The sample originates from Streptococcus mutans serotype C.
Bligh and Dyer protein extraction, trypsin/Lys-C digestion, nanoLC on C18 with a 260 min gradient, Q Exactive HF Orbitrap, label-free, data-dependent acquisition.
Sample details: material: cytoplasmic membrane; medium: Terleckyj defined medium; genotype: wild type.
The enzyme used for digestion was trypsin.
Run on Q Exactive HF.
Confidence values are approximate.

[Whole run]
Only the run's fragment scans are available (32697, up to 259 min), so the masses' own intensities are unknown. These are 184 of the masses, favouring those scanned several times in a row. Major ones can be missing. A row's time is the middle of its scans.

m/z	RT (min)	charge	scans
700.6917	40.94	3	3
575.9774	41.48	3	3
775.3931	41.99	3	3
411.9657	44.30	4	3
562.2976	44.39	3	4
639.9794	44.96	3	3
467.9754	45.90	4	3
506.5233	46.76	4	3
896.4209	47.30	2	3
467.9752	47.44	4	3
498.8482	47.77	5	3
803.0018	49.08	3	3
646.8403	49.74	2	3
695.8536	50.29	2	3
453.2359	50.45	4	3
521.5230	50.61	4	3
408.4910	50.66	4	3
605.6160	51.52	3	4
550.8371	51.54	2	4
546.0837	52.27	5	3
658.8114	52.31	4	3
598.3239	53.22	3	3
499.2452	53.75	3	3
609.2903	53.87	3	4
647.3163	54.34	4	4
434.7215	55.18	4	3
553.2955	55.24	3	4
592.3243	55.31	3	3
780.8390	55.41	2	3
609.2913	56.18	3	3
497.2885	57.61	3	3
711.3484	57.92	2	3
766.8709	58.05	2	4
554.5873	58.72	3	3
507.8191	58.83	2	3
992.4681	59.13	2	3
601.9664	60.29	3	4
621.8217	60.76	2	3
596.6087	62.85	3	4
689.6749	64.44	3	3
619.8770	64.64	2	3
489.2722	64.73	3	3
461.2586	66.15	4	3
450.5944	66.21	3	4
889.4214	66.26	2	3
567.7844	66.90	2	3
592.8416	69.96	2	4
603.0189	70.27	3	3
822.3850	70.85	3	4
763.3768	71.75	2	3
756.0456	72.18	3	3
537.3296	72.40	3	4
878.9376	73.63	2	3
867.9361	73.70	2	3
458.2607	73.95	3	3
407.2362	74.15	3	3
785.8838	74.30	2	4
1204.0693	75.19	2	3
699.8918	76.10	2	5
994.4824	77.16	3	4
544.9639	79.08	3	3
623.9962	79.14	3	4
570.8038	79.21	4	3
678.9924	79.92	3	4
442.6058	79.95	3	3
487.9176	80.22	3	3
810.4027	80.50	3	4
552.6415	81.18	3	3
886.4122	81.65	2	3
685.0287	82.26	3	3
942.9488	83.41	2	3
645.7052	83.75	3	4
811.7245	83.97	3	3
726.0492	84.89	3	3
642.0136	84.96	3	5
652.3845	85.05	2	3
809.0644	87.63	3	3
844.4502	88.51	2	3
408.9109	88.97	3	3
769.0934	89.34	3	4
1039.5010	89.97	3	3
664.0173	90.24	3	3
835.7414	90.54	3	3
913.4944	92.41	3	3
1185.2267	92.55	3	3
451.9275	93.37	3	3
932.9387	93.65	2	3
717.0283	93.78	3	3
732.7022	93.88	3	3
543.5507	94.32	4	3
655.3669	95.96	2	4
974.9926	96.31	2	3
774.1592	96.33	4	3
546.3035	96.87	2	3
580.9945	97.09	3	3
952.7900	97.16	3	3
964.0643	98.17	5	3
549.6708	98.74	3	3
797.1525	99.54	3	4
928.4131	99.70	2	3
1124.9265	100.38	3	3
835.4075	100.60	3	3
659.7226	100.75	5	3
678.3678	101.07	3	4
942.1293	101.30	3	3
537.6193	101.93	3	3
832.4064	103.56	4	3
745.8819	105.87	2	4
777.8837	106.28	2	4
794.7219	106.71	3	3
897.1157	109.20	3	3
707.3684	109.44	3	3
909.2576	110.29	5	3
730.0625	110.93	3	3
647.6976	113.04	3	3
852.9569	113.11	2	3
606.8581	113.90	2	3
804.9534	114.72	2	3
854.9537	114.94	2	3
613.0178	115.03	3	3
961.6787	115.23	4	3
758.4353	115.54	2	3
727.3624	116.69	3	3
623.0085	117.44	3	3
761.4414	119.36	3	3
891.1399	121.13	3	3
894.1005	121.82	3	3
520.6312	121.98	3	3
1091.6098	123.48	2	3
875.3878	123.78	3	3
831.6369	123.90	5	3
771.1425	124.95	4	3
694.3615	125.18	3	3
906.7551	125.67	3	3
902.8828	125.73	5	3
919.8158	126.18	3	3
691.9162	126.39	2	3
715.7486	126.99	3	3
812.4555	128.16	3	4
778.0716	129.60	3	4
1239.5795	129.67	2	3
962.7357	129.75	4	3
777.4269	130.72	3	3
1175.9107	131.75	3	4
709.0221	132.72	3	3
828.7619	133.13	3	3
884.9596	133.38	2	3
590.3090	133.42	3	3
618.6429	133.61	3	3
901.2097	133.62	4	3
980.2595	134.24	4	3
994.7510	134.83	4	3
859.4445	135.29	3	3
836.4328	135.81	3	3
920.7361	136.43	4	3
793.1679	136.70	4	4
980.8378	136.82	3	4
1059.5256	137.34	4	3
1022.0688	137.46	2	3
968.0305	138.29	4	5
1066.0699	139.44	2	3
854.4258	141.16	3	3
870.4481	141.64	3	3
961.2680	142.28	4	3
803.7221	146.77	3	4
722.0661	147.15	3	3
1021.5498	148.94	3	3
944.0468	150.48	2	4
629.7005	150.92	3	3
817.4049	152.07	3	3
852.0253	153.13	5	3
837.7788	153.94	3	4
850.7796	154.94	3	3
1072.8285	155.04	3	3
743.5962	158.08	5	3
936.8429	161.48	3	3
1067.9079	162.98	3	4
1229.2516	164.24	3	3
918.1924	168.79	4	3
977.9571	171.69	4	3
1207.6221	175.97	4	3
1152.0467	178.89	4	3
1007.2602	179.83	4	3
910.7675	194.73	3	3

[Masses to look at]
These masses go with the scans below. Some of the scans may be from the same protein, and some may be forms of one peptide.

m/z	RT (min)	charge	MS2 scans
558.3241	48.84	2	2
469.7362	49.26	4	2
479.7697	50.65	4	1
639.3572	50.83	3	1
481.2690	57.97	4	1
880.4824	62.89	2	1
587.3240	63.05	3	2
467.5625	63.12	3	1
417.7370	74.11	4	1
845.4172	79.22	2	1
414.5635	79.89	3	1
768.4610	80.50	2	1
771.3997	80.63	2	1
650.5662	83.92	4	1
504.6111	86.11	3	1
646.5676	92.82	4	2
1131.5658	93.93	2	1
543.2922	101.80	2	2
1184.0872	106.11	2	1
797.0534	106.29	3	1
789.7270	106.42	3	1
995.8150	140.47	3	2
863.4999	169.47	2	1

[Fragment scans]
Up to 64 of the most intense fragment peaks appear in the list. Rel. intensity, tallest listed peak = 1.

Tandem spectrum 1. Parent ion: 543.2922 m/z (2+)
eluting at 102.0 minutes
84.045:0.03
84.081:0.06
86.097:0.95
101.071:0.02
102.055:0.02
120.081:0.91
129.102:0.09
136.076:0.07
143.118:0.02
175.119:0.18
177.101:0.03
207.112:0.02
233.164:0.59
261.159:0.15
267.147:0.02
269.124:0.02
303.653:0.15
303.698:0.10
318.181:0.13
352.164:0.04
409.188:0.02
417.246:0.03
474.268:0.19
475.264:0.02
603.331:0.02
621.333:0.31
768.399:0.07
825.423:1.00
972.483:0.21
Identified fragments: 175.119 = y1 +R, 417.246 = y3 +LE, 474.268 = y4 +G, 621.333 = y5 +F, 768.399 = y6 +F, 825.423 = y7 +G, 972.483 = y8 +F, 261.159 = b2 +LF, 318.181 = b3 +G, 603.331 = y5-H2O, 233.164 = a2, 352.164 = int(FGF), 409.188 = int(GFFG), 84.045 = E-H2O immonium, 86.097 = L/I immonium, 102.055 = E immonium, 120.081 = F immonium
Peptide matches:
1. LFGFFGLER	near certain
Source protein: Large ribosomal subunit assembly factor BipA (bipA, Q8DVE5)

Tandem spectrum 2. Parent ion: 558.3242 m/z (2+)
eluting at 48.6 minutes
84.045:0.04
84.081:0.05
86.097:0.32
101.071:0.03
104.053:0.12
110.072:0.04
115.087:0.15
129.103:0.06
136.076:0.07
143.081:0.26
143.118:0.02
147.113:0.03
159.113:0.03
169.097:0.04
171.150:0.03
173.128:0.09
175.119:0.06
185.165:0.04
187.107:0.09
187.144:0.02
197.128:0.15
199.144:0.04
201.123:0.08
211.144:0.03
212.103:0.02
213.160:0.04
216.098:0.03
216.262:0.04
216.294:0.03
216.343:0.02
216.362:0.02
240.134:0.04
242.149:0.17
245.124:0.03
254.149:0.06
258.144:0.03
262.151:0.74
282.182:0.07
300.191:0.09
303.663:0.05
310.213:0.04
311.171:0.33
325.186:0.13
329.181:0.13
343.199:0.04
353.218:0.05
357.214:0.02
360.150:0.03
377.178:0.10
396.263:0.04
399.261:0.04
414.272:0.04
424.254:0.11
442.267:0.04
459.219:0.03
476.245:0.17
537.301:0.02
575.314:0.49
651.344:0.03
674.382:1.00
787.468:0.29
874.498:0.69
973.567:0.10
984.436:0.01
Identified fragments: 175.119 = y1 +R, 262.151 = y2 +S, 377.178 = y3 +D, 476.245 = y4 +V, 575.314 = y5 +V, 674.382 = y6 +V, 787.468 = y7 +I, 874.498 = y8 +S, 973.567 = y9 +V, 143.081 = b2 +AA, 242.149 = b3 +V, 329.181 = b4 +S, 442.267 = b5 +I, 245.124 = y2-NH3, 360.150 = y3-NH3, 459.219 = y4-NH3, 311.171 = b4-H2O, 424.254 = b5-H2O, 115.087 = a2, 414.272 = a5, 159.113 = int(VS-CO), 169.097 = int(VS-H2O), 171.150 = int(VV-CO), 173.128 = int(SI-CO), 185.165 = int(IV-CO), 187.107 = int(VS), 199.144 = int(VV), 201.123 = int(SI), 213.160 = int(IV), 240.134 = int(AVS-H2O), 258.144 = int(AVS), 282.182 = int(VSI-H2O), 300.191 = int(VSI), 399.261 = int(VSIV), 86.097 = L/I immonium
Peptide matches:
1. AAVSIVVVDSR	near certain
Source protein: Large ribosomal subunit protein uL10 (rplJ, Q8DUH2)

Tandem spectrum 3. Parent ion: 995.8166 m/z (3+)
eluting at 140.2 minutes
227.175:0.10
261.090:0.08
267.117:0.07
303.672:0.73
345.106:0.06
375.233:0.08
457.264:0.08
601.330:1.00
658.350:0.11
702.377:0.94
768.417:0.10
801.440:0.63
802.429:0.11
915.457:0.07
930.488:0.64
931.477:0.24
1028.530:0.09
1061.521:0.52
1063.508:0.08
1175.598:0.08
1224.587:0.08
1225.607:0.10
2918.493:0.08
Identified fragments: 375.233 = y3 +SIR, 601.330 = y5 +PE, 702.377 = y6 +T, 801.440 = y7 +V, 930.488 = y8 +E, 1061.521 = y9 +M, 1224.587 = y10 +Y, 227.175 = b2 +IL, 1028.530 = b9, 1175.598 = b10 +F, 768.417 = b7-H2O, 261.090 = int(ME), 457.264 = int(LTLE)
Peptide matches:
1. ILTLEESLEFLNDDEYMEVTPESIR	very likely
Source protein: Large ribosomal subunit assembly factor BipA (bipA, Q8DVE5)

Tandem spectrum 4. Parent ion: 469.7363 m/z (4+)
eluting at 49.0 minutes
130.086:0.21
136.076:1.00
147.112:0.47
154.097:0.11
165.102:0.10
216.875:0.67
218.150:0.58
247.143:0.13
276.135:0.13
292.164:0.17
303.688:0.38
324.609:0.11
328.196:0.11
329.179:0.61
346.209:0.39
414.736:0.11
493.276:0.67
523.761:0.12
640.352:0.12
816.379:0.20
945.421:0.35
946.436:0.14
Identified fragments: 147.112 = y1 +K, 218.150 = y2 +A, 346.209 = y3 +Q, 493.276 = y4 +F, 247.143 = y4++, 640.352 = y5 +F, 292.164 = b2 +YK, 130.086 = y1-NH3, 328.196 = y3-H2O, 329.179 = y3-NH3, 276.135 = int(FQ), 136.076 = Y immonium
Peptide matches:
1. YKTNTDRVEEFFQAK	very likely
Source protein: Global transcriptional regulator CodY (codY, P59388)

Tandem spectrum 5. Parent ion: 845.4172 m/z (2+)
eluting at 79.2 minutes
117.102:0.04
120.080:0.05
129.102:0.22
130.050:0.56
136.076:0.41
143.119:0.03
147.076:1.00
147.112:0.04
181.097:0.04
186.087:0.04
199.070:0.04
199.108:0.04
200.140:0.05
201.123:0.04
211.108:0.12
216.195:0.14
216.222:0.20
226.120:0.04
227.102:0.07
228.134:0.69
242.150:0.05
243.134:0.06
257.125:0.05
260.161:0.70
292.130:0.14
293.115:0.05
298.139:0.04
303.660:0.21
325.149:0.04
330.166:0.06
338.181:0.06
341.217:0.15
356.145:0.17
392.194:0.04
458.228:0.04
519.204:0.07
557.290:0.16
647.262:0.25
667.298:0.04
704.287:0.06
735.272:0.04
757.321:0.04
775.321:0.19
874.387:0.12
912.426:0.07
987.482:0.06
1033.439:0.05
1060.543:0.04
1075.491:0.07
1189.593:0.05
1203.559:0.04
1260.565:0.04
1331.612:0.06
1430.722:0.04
Identified fragments: 147.076 = y1 +Q, 260.161 = y2 +I, 228.134 = b2 +VQ, 341.217 = b3 +I, 557.290 = b5 +DT, 912.426 = b8 +PEE, 1075.491 = b9 +Y, 1203.559 = b10 +Q, 1260.565 = b11 +G, 1331.612 = b12 +A, 130.050 = y1-NH3, 242.150 = y2-H2O, 243.134 = y2-NH3, 211.108 = b2-NH3, 200.140 = a2, 181.097 = int(TP-H2O), 186.087 = int(QG), 199.108 = int(TP), 227.102 = int(PE), 257.125 = int(QGA), 292.130 = int(YQ), 293.115 = int(EY), 330.166 = int(IDT), 356.145 = int(PEE), 519.204 = int(PEEY), 647.262 = int(PEEYQ), 704.287 = int(PEEYQG), 136.076 = Y immonium
Peptide matches:
1. VQIDTPEEYQGAVIQ	near certain
Source protein: Large ribosomal subunit assembly factor BipA (bipA, Q8DVE5)

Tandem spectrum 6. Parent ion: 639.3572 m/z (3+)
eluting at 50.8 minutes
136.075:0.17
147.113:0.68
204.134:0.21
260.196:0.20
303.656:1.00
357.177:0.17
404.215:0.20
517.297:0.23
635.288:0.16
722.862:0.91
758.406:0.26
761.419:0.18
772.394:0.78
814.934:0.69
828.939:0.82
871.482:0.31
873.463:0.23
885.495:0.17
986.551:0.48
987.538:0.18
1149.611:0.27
Identified fragments: 147.113 = y1 +K, 260.196 = y2 +I, 635.288 = b5, 722.862 = b12++, 772.394 = b13++ +V, 828.939 = b14++ +I, 885.495 = b15++ +I, 871.482 = y15-H2O++, 136.075 = Y immonium
Peptide matches:
1. REGYELQVSRPEVIIK	very likely
Source protein: Large ribosomal subunit assembly factor BipA (bipA, Q8DVE5)
Probably co-isolated: KYIDQLLAEGK (2+, m/z 639.36): 204.134 = y2, 404.215 = y4, 517.297 = y5, 761.419 = b6, 873.463 = y8, 986.551 = y9, 1149.611 = y10

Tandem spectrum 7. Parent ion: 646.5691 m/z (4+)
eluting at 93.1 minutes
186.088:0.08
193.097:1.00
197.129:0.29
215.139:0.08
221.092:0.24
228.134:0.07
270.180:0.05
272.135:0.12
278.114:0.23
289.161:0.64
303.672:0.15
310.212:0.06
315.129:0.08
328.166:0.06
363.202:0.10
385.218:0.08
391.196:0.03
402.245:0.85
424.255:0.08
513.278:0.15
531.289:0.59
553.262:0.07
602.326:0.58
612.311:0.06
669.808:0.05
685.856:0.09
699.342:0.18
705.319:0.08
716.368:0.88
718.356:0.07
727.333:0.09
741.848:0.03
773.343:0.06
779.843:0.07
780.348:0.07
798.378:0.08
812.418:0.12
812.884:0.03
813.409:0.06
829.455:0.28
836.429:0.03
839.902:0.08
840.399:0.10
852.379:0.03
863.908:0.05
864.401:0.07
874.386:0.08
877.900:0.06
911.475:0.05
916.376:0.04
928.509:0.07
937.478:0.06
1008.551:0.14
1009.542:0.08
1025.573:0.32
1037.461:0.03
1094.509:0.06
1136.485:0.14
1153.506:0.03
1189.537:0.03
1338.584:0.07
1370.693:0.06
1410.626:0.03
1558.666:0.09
Identified fragments: 289.161 = y3 +GGR, 402.245 = y4 +I, 531.289 = y5 +E, 602.326 = y6 +A, 716.368 = y7 +N, 829.455 = y8 +I, 928.509 = y9 +V, 1025.573 = y10 +P, 221.092 = b2 +GY, 278.114 = b3 +G, 391.196 = b4 +I, 773.343 = b7 +MNH, 874.386 = b8 +T, 1136.485 = b10 +FD, 1558.666 = b13 +KYM, 779.843 = b13++, 877.900 = b15++ +PV, 272.135 = y3-NH3, 385.218 = y4-NH3, 513.278 = y5-H2O, 699.342 = y7-NH3, 812.418 = y8-NH3, 1008.551 = y10-NH3, 1410.626 = b12-NH3, 705.319 = b12-H2O++, 193.097 = a2, 363.202 = a4, 186.088 = int(NA), 197.129 = int(PV), 228.134 = int(IN), 310.212 = int(PVI), 315.129 = int(NAE), 328.166 = int(MPV), 424.255 = int(PVIN), 780.348 = b13++ iso1
Peptide matches:
1. GYGIMNHTFDKYMPVINAEIGGR	near certain
Source protein: Large ribosomal subunit assembly factor BipA (bipA, Q8DVE5)

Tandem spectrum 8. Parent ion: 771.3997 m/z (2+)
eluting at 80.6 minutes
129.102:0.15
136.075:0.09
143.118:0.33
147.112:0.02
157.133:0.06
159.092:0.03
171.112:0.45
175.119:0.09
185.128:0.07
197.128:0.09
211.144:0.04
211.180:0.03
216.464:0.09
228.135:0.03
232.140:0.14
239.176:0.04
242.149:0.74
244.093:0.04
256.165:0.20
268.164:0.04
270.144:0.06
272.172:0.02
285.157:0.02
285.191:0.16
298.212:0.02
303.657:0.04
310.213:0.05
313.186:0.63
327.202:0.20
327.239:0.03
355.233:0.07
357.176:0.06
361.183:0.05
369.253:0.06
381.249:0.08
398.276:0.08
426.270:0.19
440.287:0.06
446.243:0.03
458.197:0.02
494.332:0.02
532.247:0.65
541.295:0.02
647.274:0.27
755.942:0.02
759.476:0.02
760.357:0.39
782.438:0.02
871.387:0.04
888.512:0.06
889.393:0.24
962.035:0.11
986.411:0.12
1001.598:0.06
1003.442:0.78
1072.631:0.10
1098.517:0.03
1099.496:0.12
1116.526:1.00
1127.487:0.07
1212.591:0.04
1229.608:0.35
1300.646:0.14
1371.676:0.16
Identified fragments: 175.119 = y1 +R, 232.140 = y2 +G, 361.183 = y3 +E, 532.247 = y5 +GN, 647.274 = y6 +D, 760.357 = y7 +L, 889.393 = y8 +E, 1003.442 = y9 +N, 1116.526 = y10 +L, 1229.608 = y11 +I, 1300.646 = y12 +A, 1371.676 = y13 +A, 171.112 = b2 +AV, 242.149 = b3 +A, 313.186 = b4 +A, 426.270 = b5 +I, 782.438 = b8 +LNE, 458.197 = y4-NH3, 871.387 = y8-H2O, 986.411 = y9-NH3, 1098.517 = y10-H2O, 1099.496 = y10-NH3, 1212.591 = y11-NH3, 143.118 = a2, 285.191 = a4, 398.276 = a5, 157.133 = int(AI-CO), 185.128 = int(AI), 228.135 = int(LN), 244.093 = int(NE), 256.165 = int(AAI), 298.212 = int(AIL), 355.233 = int(VAAI), 357.176 = int(LNE)
Peptide matches:
1. AVAAILNELDGNEGR	near certain
Source protein: Global transcriptional regulator CodY (codY, P59388)

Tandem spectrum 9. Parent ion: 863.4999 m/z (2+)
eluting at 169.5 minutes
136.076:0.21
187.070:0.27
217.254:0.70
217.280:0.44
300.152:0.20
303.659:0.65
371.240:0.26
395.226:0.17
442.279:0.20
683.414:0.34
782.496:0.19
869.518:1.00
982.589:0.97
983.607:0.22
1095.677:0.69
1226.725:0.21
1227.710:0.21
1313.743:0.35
Identified fragments: 371.240 = y3 +PVR, 442.279 = y4 +A, 683.414 = y6 +LQ, 782.496 = y7 +V, 869.518 = y8 +S, 982.589 = y9 +L, 1095.677 = y10 +L, 1226.725 = y11 +M, 1313.743 = y12 +S, 187.070 = b2 +EG, 300.152 = b3 +L, 395.226 = b4-H2O
Peptide matches:
1. EGLLSMLLSVLQAPVR	near certain
Source protein: Large ribosomal subunit protein uL10 (rplJ, Q8DUH2)

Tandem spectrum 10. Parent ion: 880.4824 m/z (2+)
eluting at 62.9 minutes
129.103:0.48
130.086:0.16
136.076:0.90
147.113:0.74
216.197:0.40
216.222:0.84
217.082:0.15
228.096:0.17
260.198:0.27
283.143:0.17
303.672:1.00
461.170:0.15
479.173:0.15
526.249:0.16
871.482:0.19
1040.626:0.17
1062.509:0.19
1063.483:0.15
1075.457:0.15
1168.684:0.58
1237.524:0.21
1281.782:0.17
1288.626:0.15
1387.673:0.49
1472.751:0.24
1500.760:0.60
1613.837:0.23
Identified fragments: 147.113 = y1 +K, 260.198 = y2 +I, 1040.626 = y9, 1168.684 = y10 +Q, 1281.782 = y11 +L, 479.173 = b4, 1062.509 = b9, 1288.626 = b11 +PE, 1387.673 = b12 +V, 1500.760 = b13 +I, 1613.837 = b14 +I, 129.103 = y1-H2O, 130.086 = y1-NH3, 461.170 = b4-H2O, 871.482 = p-H2O++, 136.076 = Y immonium
Peptide matches:
1. EGYELQVSRPEVIIK	near certain
Source protein: Large ribosomal subunit assembly factor BipA (bipA, Q8DVE5)

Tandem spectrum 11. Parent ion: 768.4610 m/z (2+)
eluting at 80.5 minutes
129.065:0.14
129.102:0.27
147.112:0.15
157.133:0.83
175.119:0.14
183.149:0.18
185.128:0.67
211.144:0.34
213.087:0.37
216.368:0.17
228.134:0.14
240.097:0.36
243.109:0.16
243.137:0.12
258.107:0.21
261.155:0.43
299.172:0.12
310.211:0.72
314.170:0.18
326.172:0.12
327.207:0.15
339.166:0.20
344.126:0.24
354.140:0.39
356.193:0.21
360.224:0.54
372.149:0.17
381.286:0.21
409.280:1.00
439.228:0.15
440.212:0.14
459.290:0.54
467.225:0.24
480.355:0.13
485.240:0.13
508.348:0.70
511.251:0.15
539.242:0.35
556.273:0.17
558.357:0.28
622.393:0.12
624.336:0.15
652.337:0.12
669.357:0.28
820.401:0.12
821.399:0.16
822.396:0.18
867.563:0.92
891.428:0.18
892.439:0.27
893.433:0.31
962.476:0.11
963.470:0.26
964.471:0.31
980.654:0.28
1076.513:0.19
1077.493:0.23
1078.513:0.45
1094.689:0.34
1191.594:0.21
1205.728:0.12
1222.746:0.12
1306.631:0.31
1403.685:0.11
Identified fragments: 147.112 = y1 +K, 261.155 = y2 +N, 360.224 = y3 +V, 459.290 = y4 +V, 558.357 = y5 +V, 867.563 = y8 +VPI, 980.654 = y9 +L, 1094.689 = y10 +N, 1222.746 = y11 +Q, 185.128 = b2 +AL, 314.170 = b3 +E, 556.273 = b5 +QN, 669.357 = b6 +L, 129.102 = y1-H2O, 1205.728 = y11-NH3, 539.242 = b5-NH3, 157.133 = a2, 310.211 = int(LVP), 354.140 = int(EQN-H2O), 356.193 = int(QNL), 372.149 = int(EQN), 409.280 = int(VPIV), 508.348 = int(PIVVV), 622.393 = int(PIVVVN)
Peptide matches:
1. ALEQNLVPIVVVNK	near certain
Source protein: Large ribosomal subunit assembly factor BipA (bipA, Q8DVE5)
Probably co-isolated: MPDLNAANLESAMR (2+, m/z 766.86): 175.119 = y1, 344.126 = b3, 891.428 = y8, 962.476 = y9, 1076.513 = y10

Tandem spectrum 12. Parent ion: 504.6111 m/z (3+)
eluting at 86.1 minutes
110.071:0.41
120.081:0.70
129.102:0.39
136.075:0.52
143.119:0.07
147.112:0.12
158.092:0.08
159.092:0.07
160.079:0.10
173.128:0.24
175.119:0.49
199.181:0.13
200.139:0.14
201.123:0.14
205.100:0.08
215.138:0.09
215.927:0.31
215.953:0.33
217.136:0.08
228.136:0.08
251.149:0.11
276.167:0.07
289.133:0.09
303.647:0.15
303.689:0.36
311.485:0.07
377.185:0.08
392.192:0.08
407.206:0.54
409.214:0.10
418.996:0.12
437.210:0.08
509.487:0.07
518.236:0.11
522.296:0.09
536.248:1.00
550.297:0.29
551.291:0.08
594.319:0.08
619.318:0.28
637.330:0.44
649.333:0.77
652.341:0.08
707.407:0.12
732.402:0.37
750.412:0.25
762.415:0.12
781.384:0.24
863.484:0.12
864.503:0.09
Identified fragments: 175.119 = y1 +R, 407.206 = y3 +TM, 536.248 = y4 +E, 649.333 = y5 +I, 762.415 = y6 +L, 437.210 = b4, 550.297 = b5 +L, 637.330 = b6 +S, 750.412 = b7 +I, 158.092 = y1-NH3, 289.133 = y2-NH3, 518.236 = y4-H2O, 619.318 = b6-H2O, 732.402 = b7-H2O, 173.128 = int(LS-CO), 201.123 = int(LS), 251.149 = int(LH), 110.071 = H immonium
Peptide matches:
1. GELHLSILIETMR	near certain
Source protein: Large ribosomal subunit assembly factor BipA (bipA, Q8DVE5)

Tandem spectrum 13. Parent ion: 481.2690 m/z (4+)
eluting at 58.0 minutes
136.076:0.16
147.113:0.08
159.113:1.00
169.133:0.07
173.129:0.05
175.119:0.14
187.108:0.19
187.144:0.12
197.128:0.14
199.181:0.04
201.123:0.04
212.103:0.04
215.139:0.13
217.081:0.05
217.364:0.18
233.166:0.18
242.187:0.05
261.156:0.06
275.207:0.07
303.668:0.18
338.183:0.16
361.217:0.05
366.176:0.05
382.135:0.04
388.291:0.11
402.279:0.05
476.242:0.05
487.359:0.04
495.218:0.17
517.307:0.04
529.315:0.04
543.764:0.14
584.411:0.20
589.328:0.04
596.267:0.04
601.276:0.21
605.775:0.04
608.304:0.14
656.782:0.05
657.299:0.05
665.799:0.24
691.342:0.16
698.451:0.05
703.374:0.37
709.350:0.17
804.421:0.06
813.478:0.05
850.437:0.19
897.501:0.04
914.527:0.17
Identified fragments: 147.113 = y1 +K, 275.207 = y2 +K, 388.291 = y3 +L, 487.359 = y4 +V, 584.411 = y5 +P, 698.451 = y6 +N, 813.478 = y7 +D, 914.527 = y8 +T, 187.108 = b2 +SV, 897.501 = y8-NH3, 709.350 = b13-H2O++, 159.113 = a2, 366.176 = int(IDH), 382.135 = int(DHE), 495.218 = int(IDHE)
Peptide matches:
1. SVIDHEITITDNPVLKK	near certain
Source protein: Helix-turn-helix transcriptional regulator (IGS65_003300, A0AAX1K4U6)

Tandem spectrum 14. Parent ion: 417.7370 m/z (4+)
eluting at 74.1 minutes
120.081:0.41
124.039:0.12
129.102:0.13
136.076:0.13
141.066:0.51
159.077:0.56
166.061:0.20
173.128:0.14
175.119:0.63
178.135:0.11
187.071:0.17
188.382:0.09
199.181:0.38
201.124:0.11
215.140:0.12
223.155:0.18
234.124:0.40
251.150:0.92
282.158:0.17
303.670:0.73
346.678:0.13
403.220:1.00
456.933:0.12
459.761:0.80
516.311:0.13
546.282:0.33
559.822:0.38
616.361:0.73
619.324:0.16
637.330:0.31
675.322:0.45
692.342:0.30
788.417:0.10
Against scan 12, the neutral mass is about 156.11 Da heavier. Shared peaks include that scan's b6 and y1. Moved by the same mass: that scan's y4 to 692.342 (y5 here).
Identified fragments: 175.119 = y1 +R, 282.158 = y4++ +TMR, 692.342 = y5 +E, 346.678 = y5++, 403.220 = y6++ +I, 459.761 = y7++ +L, 559.822 = y9++ +SI, 616.361 = y10++ +L, 456.933 = y11+++ +H, 187.071 = b2 +GE, 637.330 = b6, 546.282 = y4-NH3, 675.322 = y5-NH3, 619.324 = b6-H2O, 159.077 = a2, 173.128 = int(LS-CO), 201.124 = int(LS), 223.155 = int(LH-CO), 251.150 = int(LH)
Peptide matches:
1. GELHLSILIETMRR	near certain
Source protein: Large ribosomal subunit assembly factor BipA (bipA, Q8DVE5)

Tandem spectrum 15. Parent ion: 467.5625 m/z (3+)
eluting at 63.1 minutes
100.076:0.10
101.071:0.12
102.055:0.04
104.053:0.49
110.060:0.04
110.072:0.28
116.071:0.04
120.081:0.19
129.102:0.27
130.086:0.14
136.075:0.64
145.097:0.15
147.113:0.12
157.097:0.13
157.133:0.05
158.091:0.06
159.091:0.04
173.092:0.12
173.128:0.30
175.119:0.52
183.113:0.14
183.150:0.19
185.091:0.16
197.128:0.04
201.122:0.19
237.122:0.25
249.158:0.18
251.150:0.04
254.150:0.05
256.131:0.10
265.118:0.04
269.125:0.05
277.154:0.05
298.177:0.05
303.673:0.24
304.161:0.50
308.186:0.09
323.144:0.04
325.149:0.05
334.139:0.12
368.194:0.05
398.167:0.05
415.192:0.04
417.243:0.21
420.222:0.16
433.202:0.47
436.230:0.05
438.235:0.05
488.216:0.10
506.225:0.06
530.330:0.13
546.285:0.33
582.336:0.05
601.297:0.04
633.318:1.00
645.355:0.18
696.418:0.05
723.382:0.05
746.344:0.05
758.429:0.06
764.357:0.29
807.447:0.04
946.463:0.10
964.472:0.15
Identified fragments: 175.119 = y1 +R, 304.161 = y2 +E, 433.202 = y3 +E, 546.285 = y4 +I, 633.318 = y5 +S, 764.357 = y6 +M, 964.472 = y8 +SI, 173.092 = b2 +AT, 158.091 = y1-NH3, 415.192 = y3-H2O, 746.344 = y6-H2O, 946.463 = y8-H2O, 256.131 = b3-H2O, 506.225 = b5-H2O, 145.097 = a2, 173.128 = int(SI-CO), 183.113 = int(SI-H2O), 201.122 = int(SI), 237.122 = int(TY-CO), 265.118 = int(TY), 102.055 = E immonium, 104.053 = M immonium, 136.075 = Y immonium
Peptide matches:
1. ATTYSIMSIEER	near certain
Source protein: Large ribosomal subunit assembly factor BipA (bipA, Q8DVE5)

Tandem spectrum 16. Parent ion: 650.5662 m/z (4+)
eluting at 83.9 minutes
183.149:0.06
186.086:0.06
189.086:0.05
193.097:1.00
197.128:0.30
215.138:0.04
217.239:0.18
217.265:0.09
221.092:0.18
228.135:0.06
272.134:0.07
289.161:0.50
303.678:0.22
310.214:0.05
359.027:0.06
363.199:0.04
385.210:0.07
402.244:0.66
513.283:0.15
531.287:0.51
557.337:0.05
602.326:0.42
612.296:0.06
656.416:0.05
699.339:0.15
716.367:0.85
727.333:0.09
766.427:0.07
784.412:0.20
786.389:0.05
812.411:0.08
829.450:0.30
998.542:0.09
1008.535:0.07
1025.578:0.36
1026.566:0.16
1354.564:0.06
Against scan 7, this peptide measures about 15.99 Da heavier. Shared peaks include scan 7's b2, y3, y4, y5, y6, y7, y8 and y10.
Identified fragments: 289.161 = y3 +GGR, 402.244 = y4 +I, 531.287 = y5 +E, 602.326 = y6 +A, 716.367 = y7 +N, 829.450 = y8 +I, 1025.578 = y10 +PV, 513.283 = y10++, 221.092 = b2 +GY, 272.134 = y3-NH3, 699.339 = y7-NH3, 1008.535 = y10-NH3, 193.097 = a2, 186.086 = int(NA), 197.128 = int(PV), 228.135 = int(IN), 310.214 = int(PVI)
Peptide matches:
1. GYGIM[Oxidation]NHTFDKYMPVINAEIGGR	toss-up
2. GYGIMNHTFDKYM[Oxidation]PVINAEIGGR	long shot
The fragments leave the site open.
Source protein: Large ribosomal subunit assembly factor BipA (bipA, Q8DVE5)

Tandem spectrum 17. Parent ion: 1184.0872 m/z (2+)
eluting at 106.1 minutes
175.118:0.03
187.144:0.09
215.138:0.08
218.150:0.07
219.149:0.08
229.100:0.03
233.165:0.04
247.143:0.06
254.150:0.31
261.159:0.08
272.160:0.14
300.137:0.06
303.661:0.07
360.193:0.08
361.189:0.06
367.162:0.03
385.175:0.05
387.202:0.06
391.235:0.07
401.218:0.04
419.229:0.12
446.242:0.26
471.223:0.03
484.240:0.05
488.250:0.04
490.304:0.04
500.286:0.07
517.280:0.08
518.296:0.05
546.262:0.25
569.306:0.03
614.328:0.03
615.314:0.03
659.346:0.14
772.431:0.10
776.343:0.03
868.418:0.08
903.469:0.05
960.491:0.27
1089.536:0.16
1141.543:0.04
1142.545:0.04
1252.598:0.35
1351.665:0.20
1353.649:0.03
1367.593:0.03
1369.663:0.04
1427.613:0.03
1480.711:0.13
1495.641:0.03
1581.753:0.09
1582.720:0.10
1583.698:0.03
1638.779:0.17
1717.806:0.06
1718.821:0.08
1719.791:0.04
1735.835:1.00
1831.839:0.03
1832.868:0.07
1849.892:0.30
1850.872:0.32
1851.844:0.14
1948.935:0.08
Identified fragments: 175.118 = y1 +R, 546.262 = y5, 659.346 = y6 +I, 772.431 = y7 +I, 903.469 = y8 +M, 960.491 = y9 +G, 1089.536 = y10 +E, 1252.598 = y11 +Y, 1351.665 = y12 +V, 1480.711 = y13 +E, 1581.753 = y14 +T, 1638.779 = y15 +G, 1735.835 = y16 +P, 868.418 = y16++, 1849.892 = y17 +N, 1948.935 = y18 +V, 272.160 = b3 +GTI, 419.229 = b4 +F, 518.296 = b5 +V, 1717.806 = y16-H2O, 1718.821 = y16-NH3, 254.150 = b3-H2O, 401.218 = b4-H2O, 500.286 = b5-H2O, 614.328 = b6-H2O, 615.314 = b6-NH3, 391.235 = a4, 490.304 = a5, 187.144 = int(TI-CO), 215.138 = int(TI), 219.149 = int(FV-CO), 233.165 = int(IF-CO), 247.143 = int(FV), 261.159 = int(IF), 361.189 = int(FVN), 484.240 = int(PGTEV)
Peptide matches:
1. GTIFVNPGTEVYEGMIIGENAR	near certain
Source protein: Large ribosomal subunit assembly factor BipA (bipA, Q8DVE5)

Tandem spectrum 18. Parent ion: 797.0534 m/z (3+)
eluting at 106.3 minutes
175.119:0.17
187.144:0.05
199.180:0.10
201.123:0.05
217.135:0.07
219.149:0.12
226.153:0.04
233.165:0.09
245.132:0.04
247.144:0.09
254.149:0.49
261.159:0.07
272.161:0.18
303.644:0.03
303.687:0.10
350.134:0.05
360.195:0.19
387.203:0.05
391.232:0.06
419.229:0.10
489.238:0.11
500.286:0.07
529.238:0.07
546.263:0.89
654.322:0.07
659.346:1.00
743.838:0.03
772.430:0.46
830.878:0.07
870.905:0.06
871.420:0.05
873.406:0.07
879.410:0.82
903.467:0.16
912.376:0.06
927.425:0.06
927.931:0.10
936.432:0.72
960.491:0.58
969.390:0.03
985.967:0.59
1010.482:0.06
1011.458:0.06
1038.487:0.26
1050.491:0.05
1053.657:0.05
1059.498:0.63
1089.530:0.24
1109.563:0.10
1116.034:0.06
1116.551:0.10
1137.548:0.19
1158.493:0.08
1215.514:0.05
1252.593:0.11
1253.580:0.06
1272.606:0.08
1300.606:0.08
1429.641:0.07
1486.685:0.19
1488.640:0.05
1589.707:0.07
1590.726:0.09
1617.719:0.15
Compared with scan 17, the neutral mass is about 21.98 Da heavier. Shared peaks include that scan's y1, y5, y6, y7, y8, y9, y10 and y11. Shifted by that mass, divided by the ion's charge: scan 17's y16++ to 879.410.
Identified fragments: 175.119 = y1 +R, 360.195 = y3 +NA, 489.238 = y4 +E, 546.263 = y5 +G, 659.346 = y6 +I, 772.430 = y7 +I, 903.467 = y8 +M, 960.491 = y9 +G, 1089.530 = y10 +E, 1252.593 = y11 +Y, 830.878 = y15++, 879.410 = y16++ +P, 936.432 = y17++ +N, 985.967 = y18++ +V, 1059.498 = y19++ +F, 1116.034 = y20++ +I, 272.161 = b3 +GTI, 419.229 = b4 +F, 1038.487 = b10, 1137.548 = b11 +V, 1300.606 = b12 +Y, 1429.641 = b13 +E, 1486.685 = b14 +G, 1617.719 = b15 +M, 529.238 = y5-NH3, 870.905 = y16-NH3++, 927.425 = y17-H2O++, 927.931 = y17-NH3++, 1050.491 = y19-H2O++, 254.149 = b3-H2O, 500.286 = b5-H2O, 391.232 = a4, 1109.563 = a11, 217.135 = int(MI-CO), 219.149 = int(FV-CO), 233.165 = int(IF-CO), 245.132 = int(MI), 247.144 = int(FV), 261.159 = int(IF), 350.134 = int(YEG)
Peptide matches:
1. GTIFVNPGTEVYEGMIIGENAR with a sodium ion in place of a proton (+21.982 Da) (unlocalised)	very likely
Source protein: Large ribosomal subunit assembly factor BipA (bipA, Q8DVE5)

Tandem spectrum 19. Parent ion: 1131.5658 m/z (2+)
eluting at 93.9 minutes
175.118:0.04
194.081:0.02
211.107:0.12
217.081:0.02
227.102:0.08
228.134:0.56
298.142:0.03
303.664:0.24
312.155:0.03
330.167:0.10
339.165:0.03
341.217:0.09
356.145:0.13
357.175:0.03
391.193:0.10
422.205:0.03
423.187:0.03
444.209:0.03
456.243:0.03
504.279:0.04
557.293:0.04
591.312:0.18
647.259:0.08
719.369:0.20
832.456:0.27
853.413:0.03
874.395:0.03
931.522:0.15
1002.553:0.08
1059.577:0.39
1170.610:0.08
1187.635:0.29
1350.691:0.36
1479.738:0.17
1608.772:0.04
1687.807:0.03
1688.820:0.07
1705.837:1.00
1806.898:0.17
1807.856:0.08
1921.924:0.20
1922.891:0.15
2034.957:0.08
Relative to scan 5, this peptide measures about 572.30 Da heavier. Shared peaks include that scan's b2, b3 and b5. Moved by the same mass: scan 5's y1 to 719.369 (y6 here), y2 to 832.456 (y7 here).
Identified fragments: 175.118 = y1 +R, 391.193 = y3 +SE, 504.279 = y4 +L, 591.312 = y5 +S, 719.369 = y6 +Q, 832.456 = y7 +I, 931.522 = y8 +V, 1002.553 = y9 +A, 1059.577 = y10 +G, 1187.635 = y11 +Q, 1350.691 = y12 +Y, 1479.738 = y13 +E, 1608.772 = y14 +E, 1705.837 = y15 +P, 853.413 = y15++, 1806.898 = y16 +T, 1921.924 = y17 +D, 228.134 = b2 +VQ, 341.217 = b3 +I, 456.243 = b4 +D, 557.293 = b5 +T, 1170.610 = y11-NH3, 1687.807 = y15-H2O, 1688.820 = y15-NH3, 211.107 = b2-NH3, 217.081 = int(DT), 227.102 = int(PE), 312.155 = int(IDT-H2O), 330.167 = int(IDT), 356.145 = int(PEE), 357.175 = int(QID)
Peptide matches:
1. VQIDTPEEYQGAVIQSLSER	near certain
Source protein: Large ribosomal subunit assembly factor BipA (bipA, Q8DVE5)

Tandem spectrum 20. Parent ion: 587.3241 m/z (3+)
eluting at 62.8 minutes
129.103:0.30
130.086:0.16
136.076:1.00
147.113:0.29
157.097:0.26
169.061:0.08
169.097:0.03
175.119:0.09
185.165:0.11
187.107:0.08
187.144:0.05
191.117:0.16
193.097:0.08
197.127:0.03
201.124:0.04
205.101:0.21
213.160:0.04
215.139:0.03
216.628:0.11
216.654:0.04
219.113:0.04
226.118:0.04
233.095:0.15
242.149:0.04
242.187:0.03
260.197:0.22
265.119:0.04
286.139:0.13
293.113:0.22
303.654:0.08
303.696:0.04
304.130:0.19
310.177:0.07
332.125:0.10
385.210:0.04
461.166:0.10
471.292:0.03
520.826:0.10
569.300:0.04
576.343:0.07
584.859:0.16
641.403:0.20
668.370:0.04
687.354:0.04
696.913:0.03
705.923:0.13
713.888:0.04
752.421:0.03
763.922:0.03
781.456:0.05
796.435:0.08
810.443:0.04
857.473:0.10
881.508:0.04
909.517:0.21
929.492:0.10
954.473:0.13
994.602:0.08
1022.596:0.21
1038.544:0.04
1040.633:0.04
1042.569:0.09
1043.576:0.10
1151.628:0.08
Same neutral mass as scan 10, at another charge and at about the same time. Shared peaks include scan 10's y1, y2 and y9.
Identified fragments: 147.113 = y1 +K, 260.197 = y2 +I, 187.144 = y3++ +I, 471.292 = y8++, 1040.633 = y9 +V, 520.826 = y9++, 584.859 = y10++ +Q, 641.403 = y11++ +L, 705.923 = y12++ +E, 129.103 = y1-H2O, 130.086 = y1-NH3, 242.187 = y2-H2O, 576.343 = y10-NH3++, 696.913 = y12-H2O++, 169.061 = b2-H2O, 332.125 = b3-H2O, 461.166 = b4-H2O, 136.076 = Y immonium
Peptide matches:
1. EGYELQVSRPEVIIK	near certain
Source protein: Large ribosomal subunit assembly factor BipA (bipA, Q8DVE5)

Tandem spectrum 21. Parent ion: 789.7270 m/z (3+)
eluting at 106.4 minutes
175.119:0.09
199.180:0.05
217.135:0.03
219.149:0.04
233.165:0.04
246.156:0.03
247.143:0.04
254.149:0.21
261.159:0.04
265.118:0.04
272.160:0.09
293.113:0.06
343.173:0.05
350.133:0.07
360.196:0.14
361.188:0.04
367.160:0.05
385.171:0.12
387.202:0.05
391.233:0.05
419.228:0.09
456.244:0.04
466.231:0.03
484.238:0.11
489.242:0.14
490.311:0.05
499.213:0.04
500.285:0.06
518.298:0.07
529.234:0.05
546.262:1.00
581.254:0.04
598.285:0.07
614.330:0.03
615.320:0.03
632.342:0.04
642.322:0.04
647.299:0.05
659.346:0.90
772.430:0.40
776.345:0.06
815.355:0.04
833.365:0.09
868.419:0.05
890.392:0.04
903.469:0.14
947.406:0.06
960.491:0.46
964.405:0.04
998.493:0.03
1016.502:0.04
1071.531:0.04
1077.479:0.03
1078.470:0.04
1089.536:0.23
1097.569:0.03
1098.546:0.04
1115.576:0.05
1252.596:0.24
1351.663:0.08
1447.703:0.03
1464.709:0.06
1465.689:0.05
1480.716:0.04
The same neutral mass as scan 17, in a different charge state and at about the same time. The peaks in common include scan 17's y7, y8, y9, y10, y11, y12, y13 and y16++.
Identified fragments: 175.119 = y1 +R, 246.156 = y2 +A, 360.196 = y3 +N, 489.242 = y4 +E, 546.262 = y5 +G, 659.346 = y6 +I, 772.430 = y7 +I, 903.469 = y8 +M, 960.491 = y9 +G, 1089.536 = y10 +E, 1252.596 = y11 +Y, 1351.663 = y12 +V, 1480.716 = y13 +E, 868.419 = y16++ +PGT, 272.160 = b3 +GTI, 419.228 = b4 +F, 518.298 = b5 +V, 632.342 = b6 +N, 1016.502 = b10, 1115.576 = b11 +V, 1464.709 = b14 +YEG, 343.173 = y3-NH3, 529.234 = y5-NH3, 265.118 = y5-NH3++, 642.322 = y6-NH3, 1071.531 = y10-H2O, 254.149 = b3-H2O, 500.285 = b5-H2O, 614.330 = b6-H2O, 615.320 = b6-NH3, 998.493 = b10-H2O, 1097.569 = b11-H2O, 1098.546 = b11-NH3, 391.233 = a4, 219.149 = int(FV-CO), 233.165 = int(IF-CO), 247.143 = int(FV), 261.159 = int(IF), 293.113 = int(YE), 350.133 = int(YEG), 361.188 = int(FVN), 385.171 = int(PGTE), 484.238 = int(PGTEV), 647.299 = int(PGTEVY)
Peptide matches:
1. GTIFVNPGTEVYEGMIIGENAR	near certain
Source protein: Large ribosomal subunit assembly factor BipA (bipA, Q8DVE5)

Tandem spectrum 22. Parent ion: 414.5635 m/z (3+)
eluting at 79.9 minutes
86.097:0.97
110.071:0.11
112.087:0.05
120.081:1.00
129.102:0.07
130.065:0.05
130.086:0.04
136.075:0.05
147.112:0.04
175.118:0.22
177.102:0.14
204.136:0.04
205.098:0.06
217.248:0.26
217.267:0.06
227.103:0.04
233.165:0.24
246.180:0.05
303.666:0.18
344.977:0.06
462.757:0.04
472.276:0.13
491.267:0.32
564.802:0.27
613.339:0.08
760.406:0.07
Identified fragments: 175.118 = y1 +R, 462.757 = y7++, 491.267 = y8++ +G, 564.802 = y9++ +F, 613.339 = y5-NH3, 760.406 = y6-NH3, 233.165 = a2, 177.102 = int(FG-CO), 205.098 = int(FG), 86.097 = L/I immonium, 112.087 = R-NH3 immonium, 120.081 = F immonium
Peptide matches:
1. LFGFFGLERR	very likely
Source protein: Large ribosomal subunit assembly factor BipA (bipA, Q8DVE5)

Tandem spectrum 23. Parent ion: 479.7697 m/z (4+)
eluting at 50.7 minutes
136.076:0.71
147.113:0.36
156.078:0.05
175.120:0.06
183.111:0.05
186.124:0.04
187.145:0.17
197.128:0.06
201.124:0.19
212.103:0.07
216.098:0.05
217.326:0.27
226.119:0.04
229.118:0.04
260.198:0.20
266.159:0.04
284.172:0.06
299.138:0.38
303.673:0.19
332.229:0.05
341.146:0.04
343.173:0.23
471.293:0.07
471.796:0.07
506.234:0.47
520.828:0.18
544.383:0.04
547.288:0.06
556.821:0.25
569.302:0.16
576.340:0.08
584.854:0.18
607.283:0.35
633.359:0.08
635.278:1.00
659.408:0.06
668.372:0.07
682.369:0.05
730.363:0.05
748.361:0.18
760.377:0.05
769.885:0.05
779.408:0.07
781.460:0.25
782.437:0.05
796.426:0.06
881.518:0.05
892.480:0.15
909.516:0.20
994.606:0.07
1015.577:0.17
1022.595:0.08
The same neutral mass as scan 6, in a different charge state and at about the same time. The peaks in common include that scan's b5, y1 and y2.
Identified fragments: 147.113 = y1 +K, 260.198 = y2 +I, 187.145 = y3++ +I, 471.293 = y8++, 520.828 = y9++ +V, 584.854 = y10++ +Q, 343.173 = b3 +REG, 506.234 = b4 +Y, 635.278 = b5 +E, 748.361 = b6 +L, 576.340 = y10-NH3++, 607.283 = a5, 201.124 = int(EV-CO), 229.118 = int(EV), 136.076 = Y immonium, 471.796 = y8++ iso1
Peptide matches:
1. REGYELQVSRPEVIIK	near certain
Source protein: Large ribosomal subunit assembly factor BipA (bipA, Q8DVE5)
Probably co-isolated: YYPNELDLVGKK (3+, m/z 480.26): 332.229 = y3, 544.383 = y5, 659.408 = y6, 1015.577 = y9

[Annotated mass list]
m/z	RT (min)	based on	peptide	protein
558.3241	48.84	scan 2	AAVSIVVVDSR	rplJ
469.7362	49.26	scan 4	YKTNTDRVEEFFQAK	codY
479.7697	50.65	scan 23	REGYELQVSRPEVIIK	bipA
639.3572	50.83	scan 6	REGYELQVSRPEVIIK	bipA
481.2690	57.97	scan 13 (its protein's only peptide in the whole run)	SVIDHEITITDNPVLKK	Helix-turn-helix transcriptional regulator (A0AAX1K4U6) (rests on one peptide)
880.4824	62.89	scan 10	EGYELQVSRPEVIIK	bipA
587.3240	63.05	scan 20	EGYELQVSRPEVIIK	bipA
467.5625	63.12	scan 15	ATTYSIMSIEER	bipA
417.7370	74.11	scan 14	GELHLSILIETMRR	bipA
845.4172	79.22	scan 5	VQIDTPEEYQGAVIQ	bipA
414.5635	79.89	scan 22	LFGFFGLERR	bipA
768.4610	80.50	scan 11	ALEQNLVPIVVVNK	bipA
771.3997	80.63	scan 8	AVAAILNELDGNEGR	codY
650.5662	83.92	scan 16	GYGIM[Oxidation]NHTFDKYMPVINAEIGGR (site uncertain)	bipA
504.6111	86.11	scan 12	GELHLSILIETMR	bipA
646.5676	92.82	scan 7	GYGIMNHTFDKYMPVINAEIGGR	bipA
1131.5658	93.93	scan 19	VQIDTPEEYQGAVIQSLSER	bipA
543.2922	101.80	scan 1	LFGFFGLER	bipA
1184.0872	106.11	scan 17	GTIFVNPGTEVYEGMIIGENAR	bipA
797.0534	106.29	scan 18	GTIFVNPGTEVYEGMIIGENAR, carrying a sodium ion in place of a proton (+21.982 Da) at an undetermined site	bipA
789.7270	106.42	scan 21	GTIFVNPGTEVYEGMIIGENAR	bipA
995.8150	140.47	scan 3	ILTLEESLEFLNDDEYMEVTPESIR	bipA
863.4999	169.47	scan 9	EGLLSMLLSVLQAPVR	rplJ

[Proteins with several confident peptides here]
- Scans 1, 3, 5, 6, 7, 10, 11, 12, 14, 15, 16, 17, 18, 19, 20, 21, 22 and 23: 13 peptides of Large ribosomal subunit assembly factor BipA (bipA, Q8DVE5). These scans cover residues 119-132, 259-268, 367-395, 408-427, 466-488, 501-534 and 567-591 of its 614 residues.
- Scans 2 and 9: 2 peptides of Large ribosomal subunit protein uL10 (rplJ, Q8DUH2). These scans cover residues 22-32 and 134-149 of its 167 residues.
- Scans 4 and 8: 2 peptides of Global transcriptional regulator CodY (codY, P59388). These scans cover residues 59-73 and 190-204 of its 261 residues.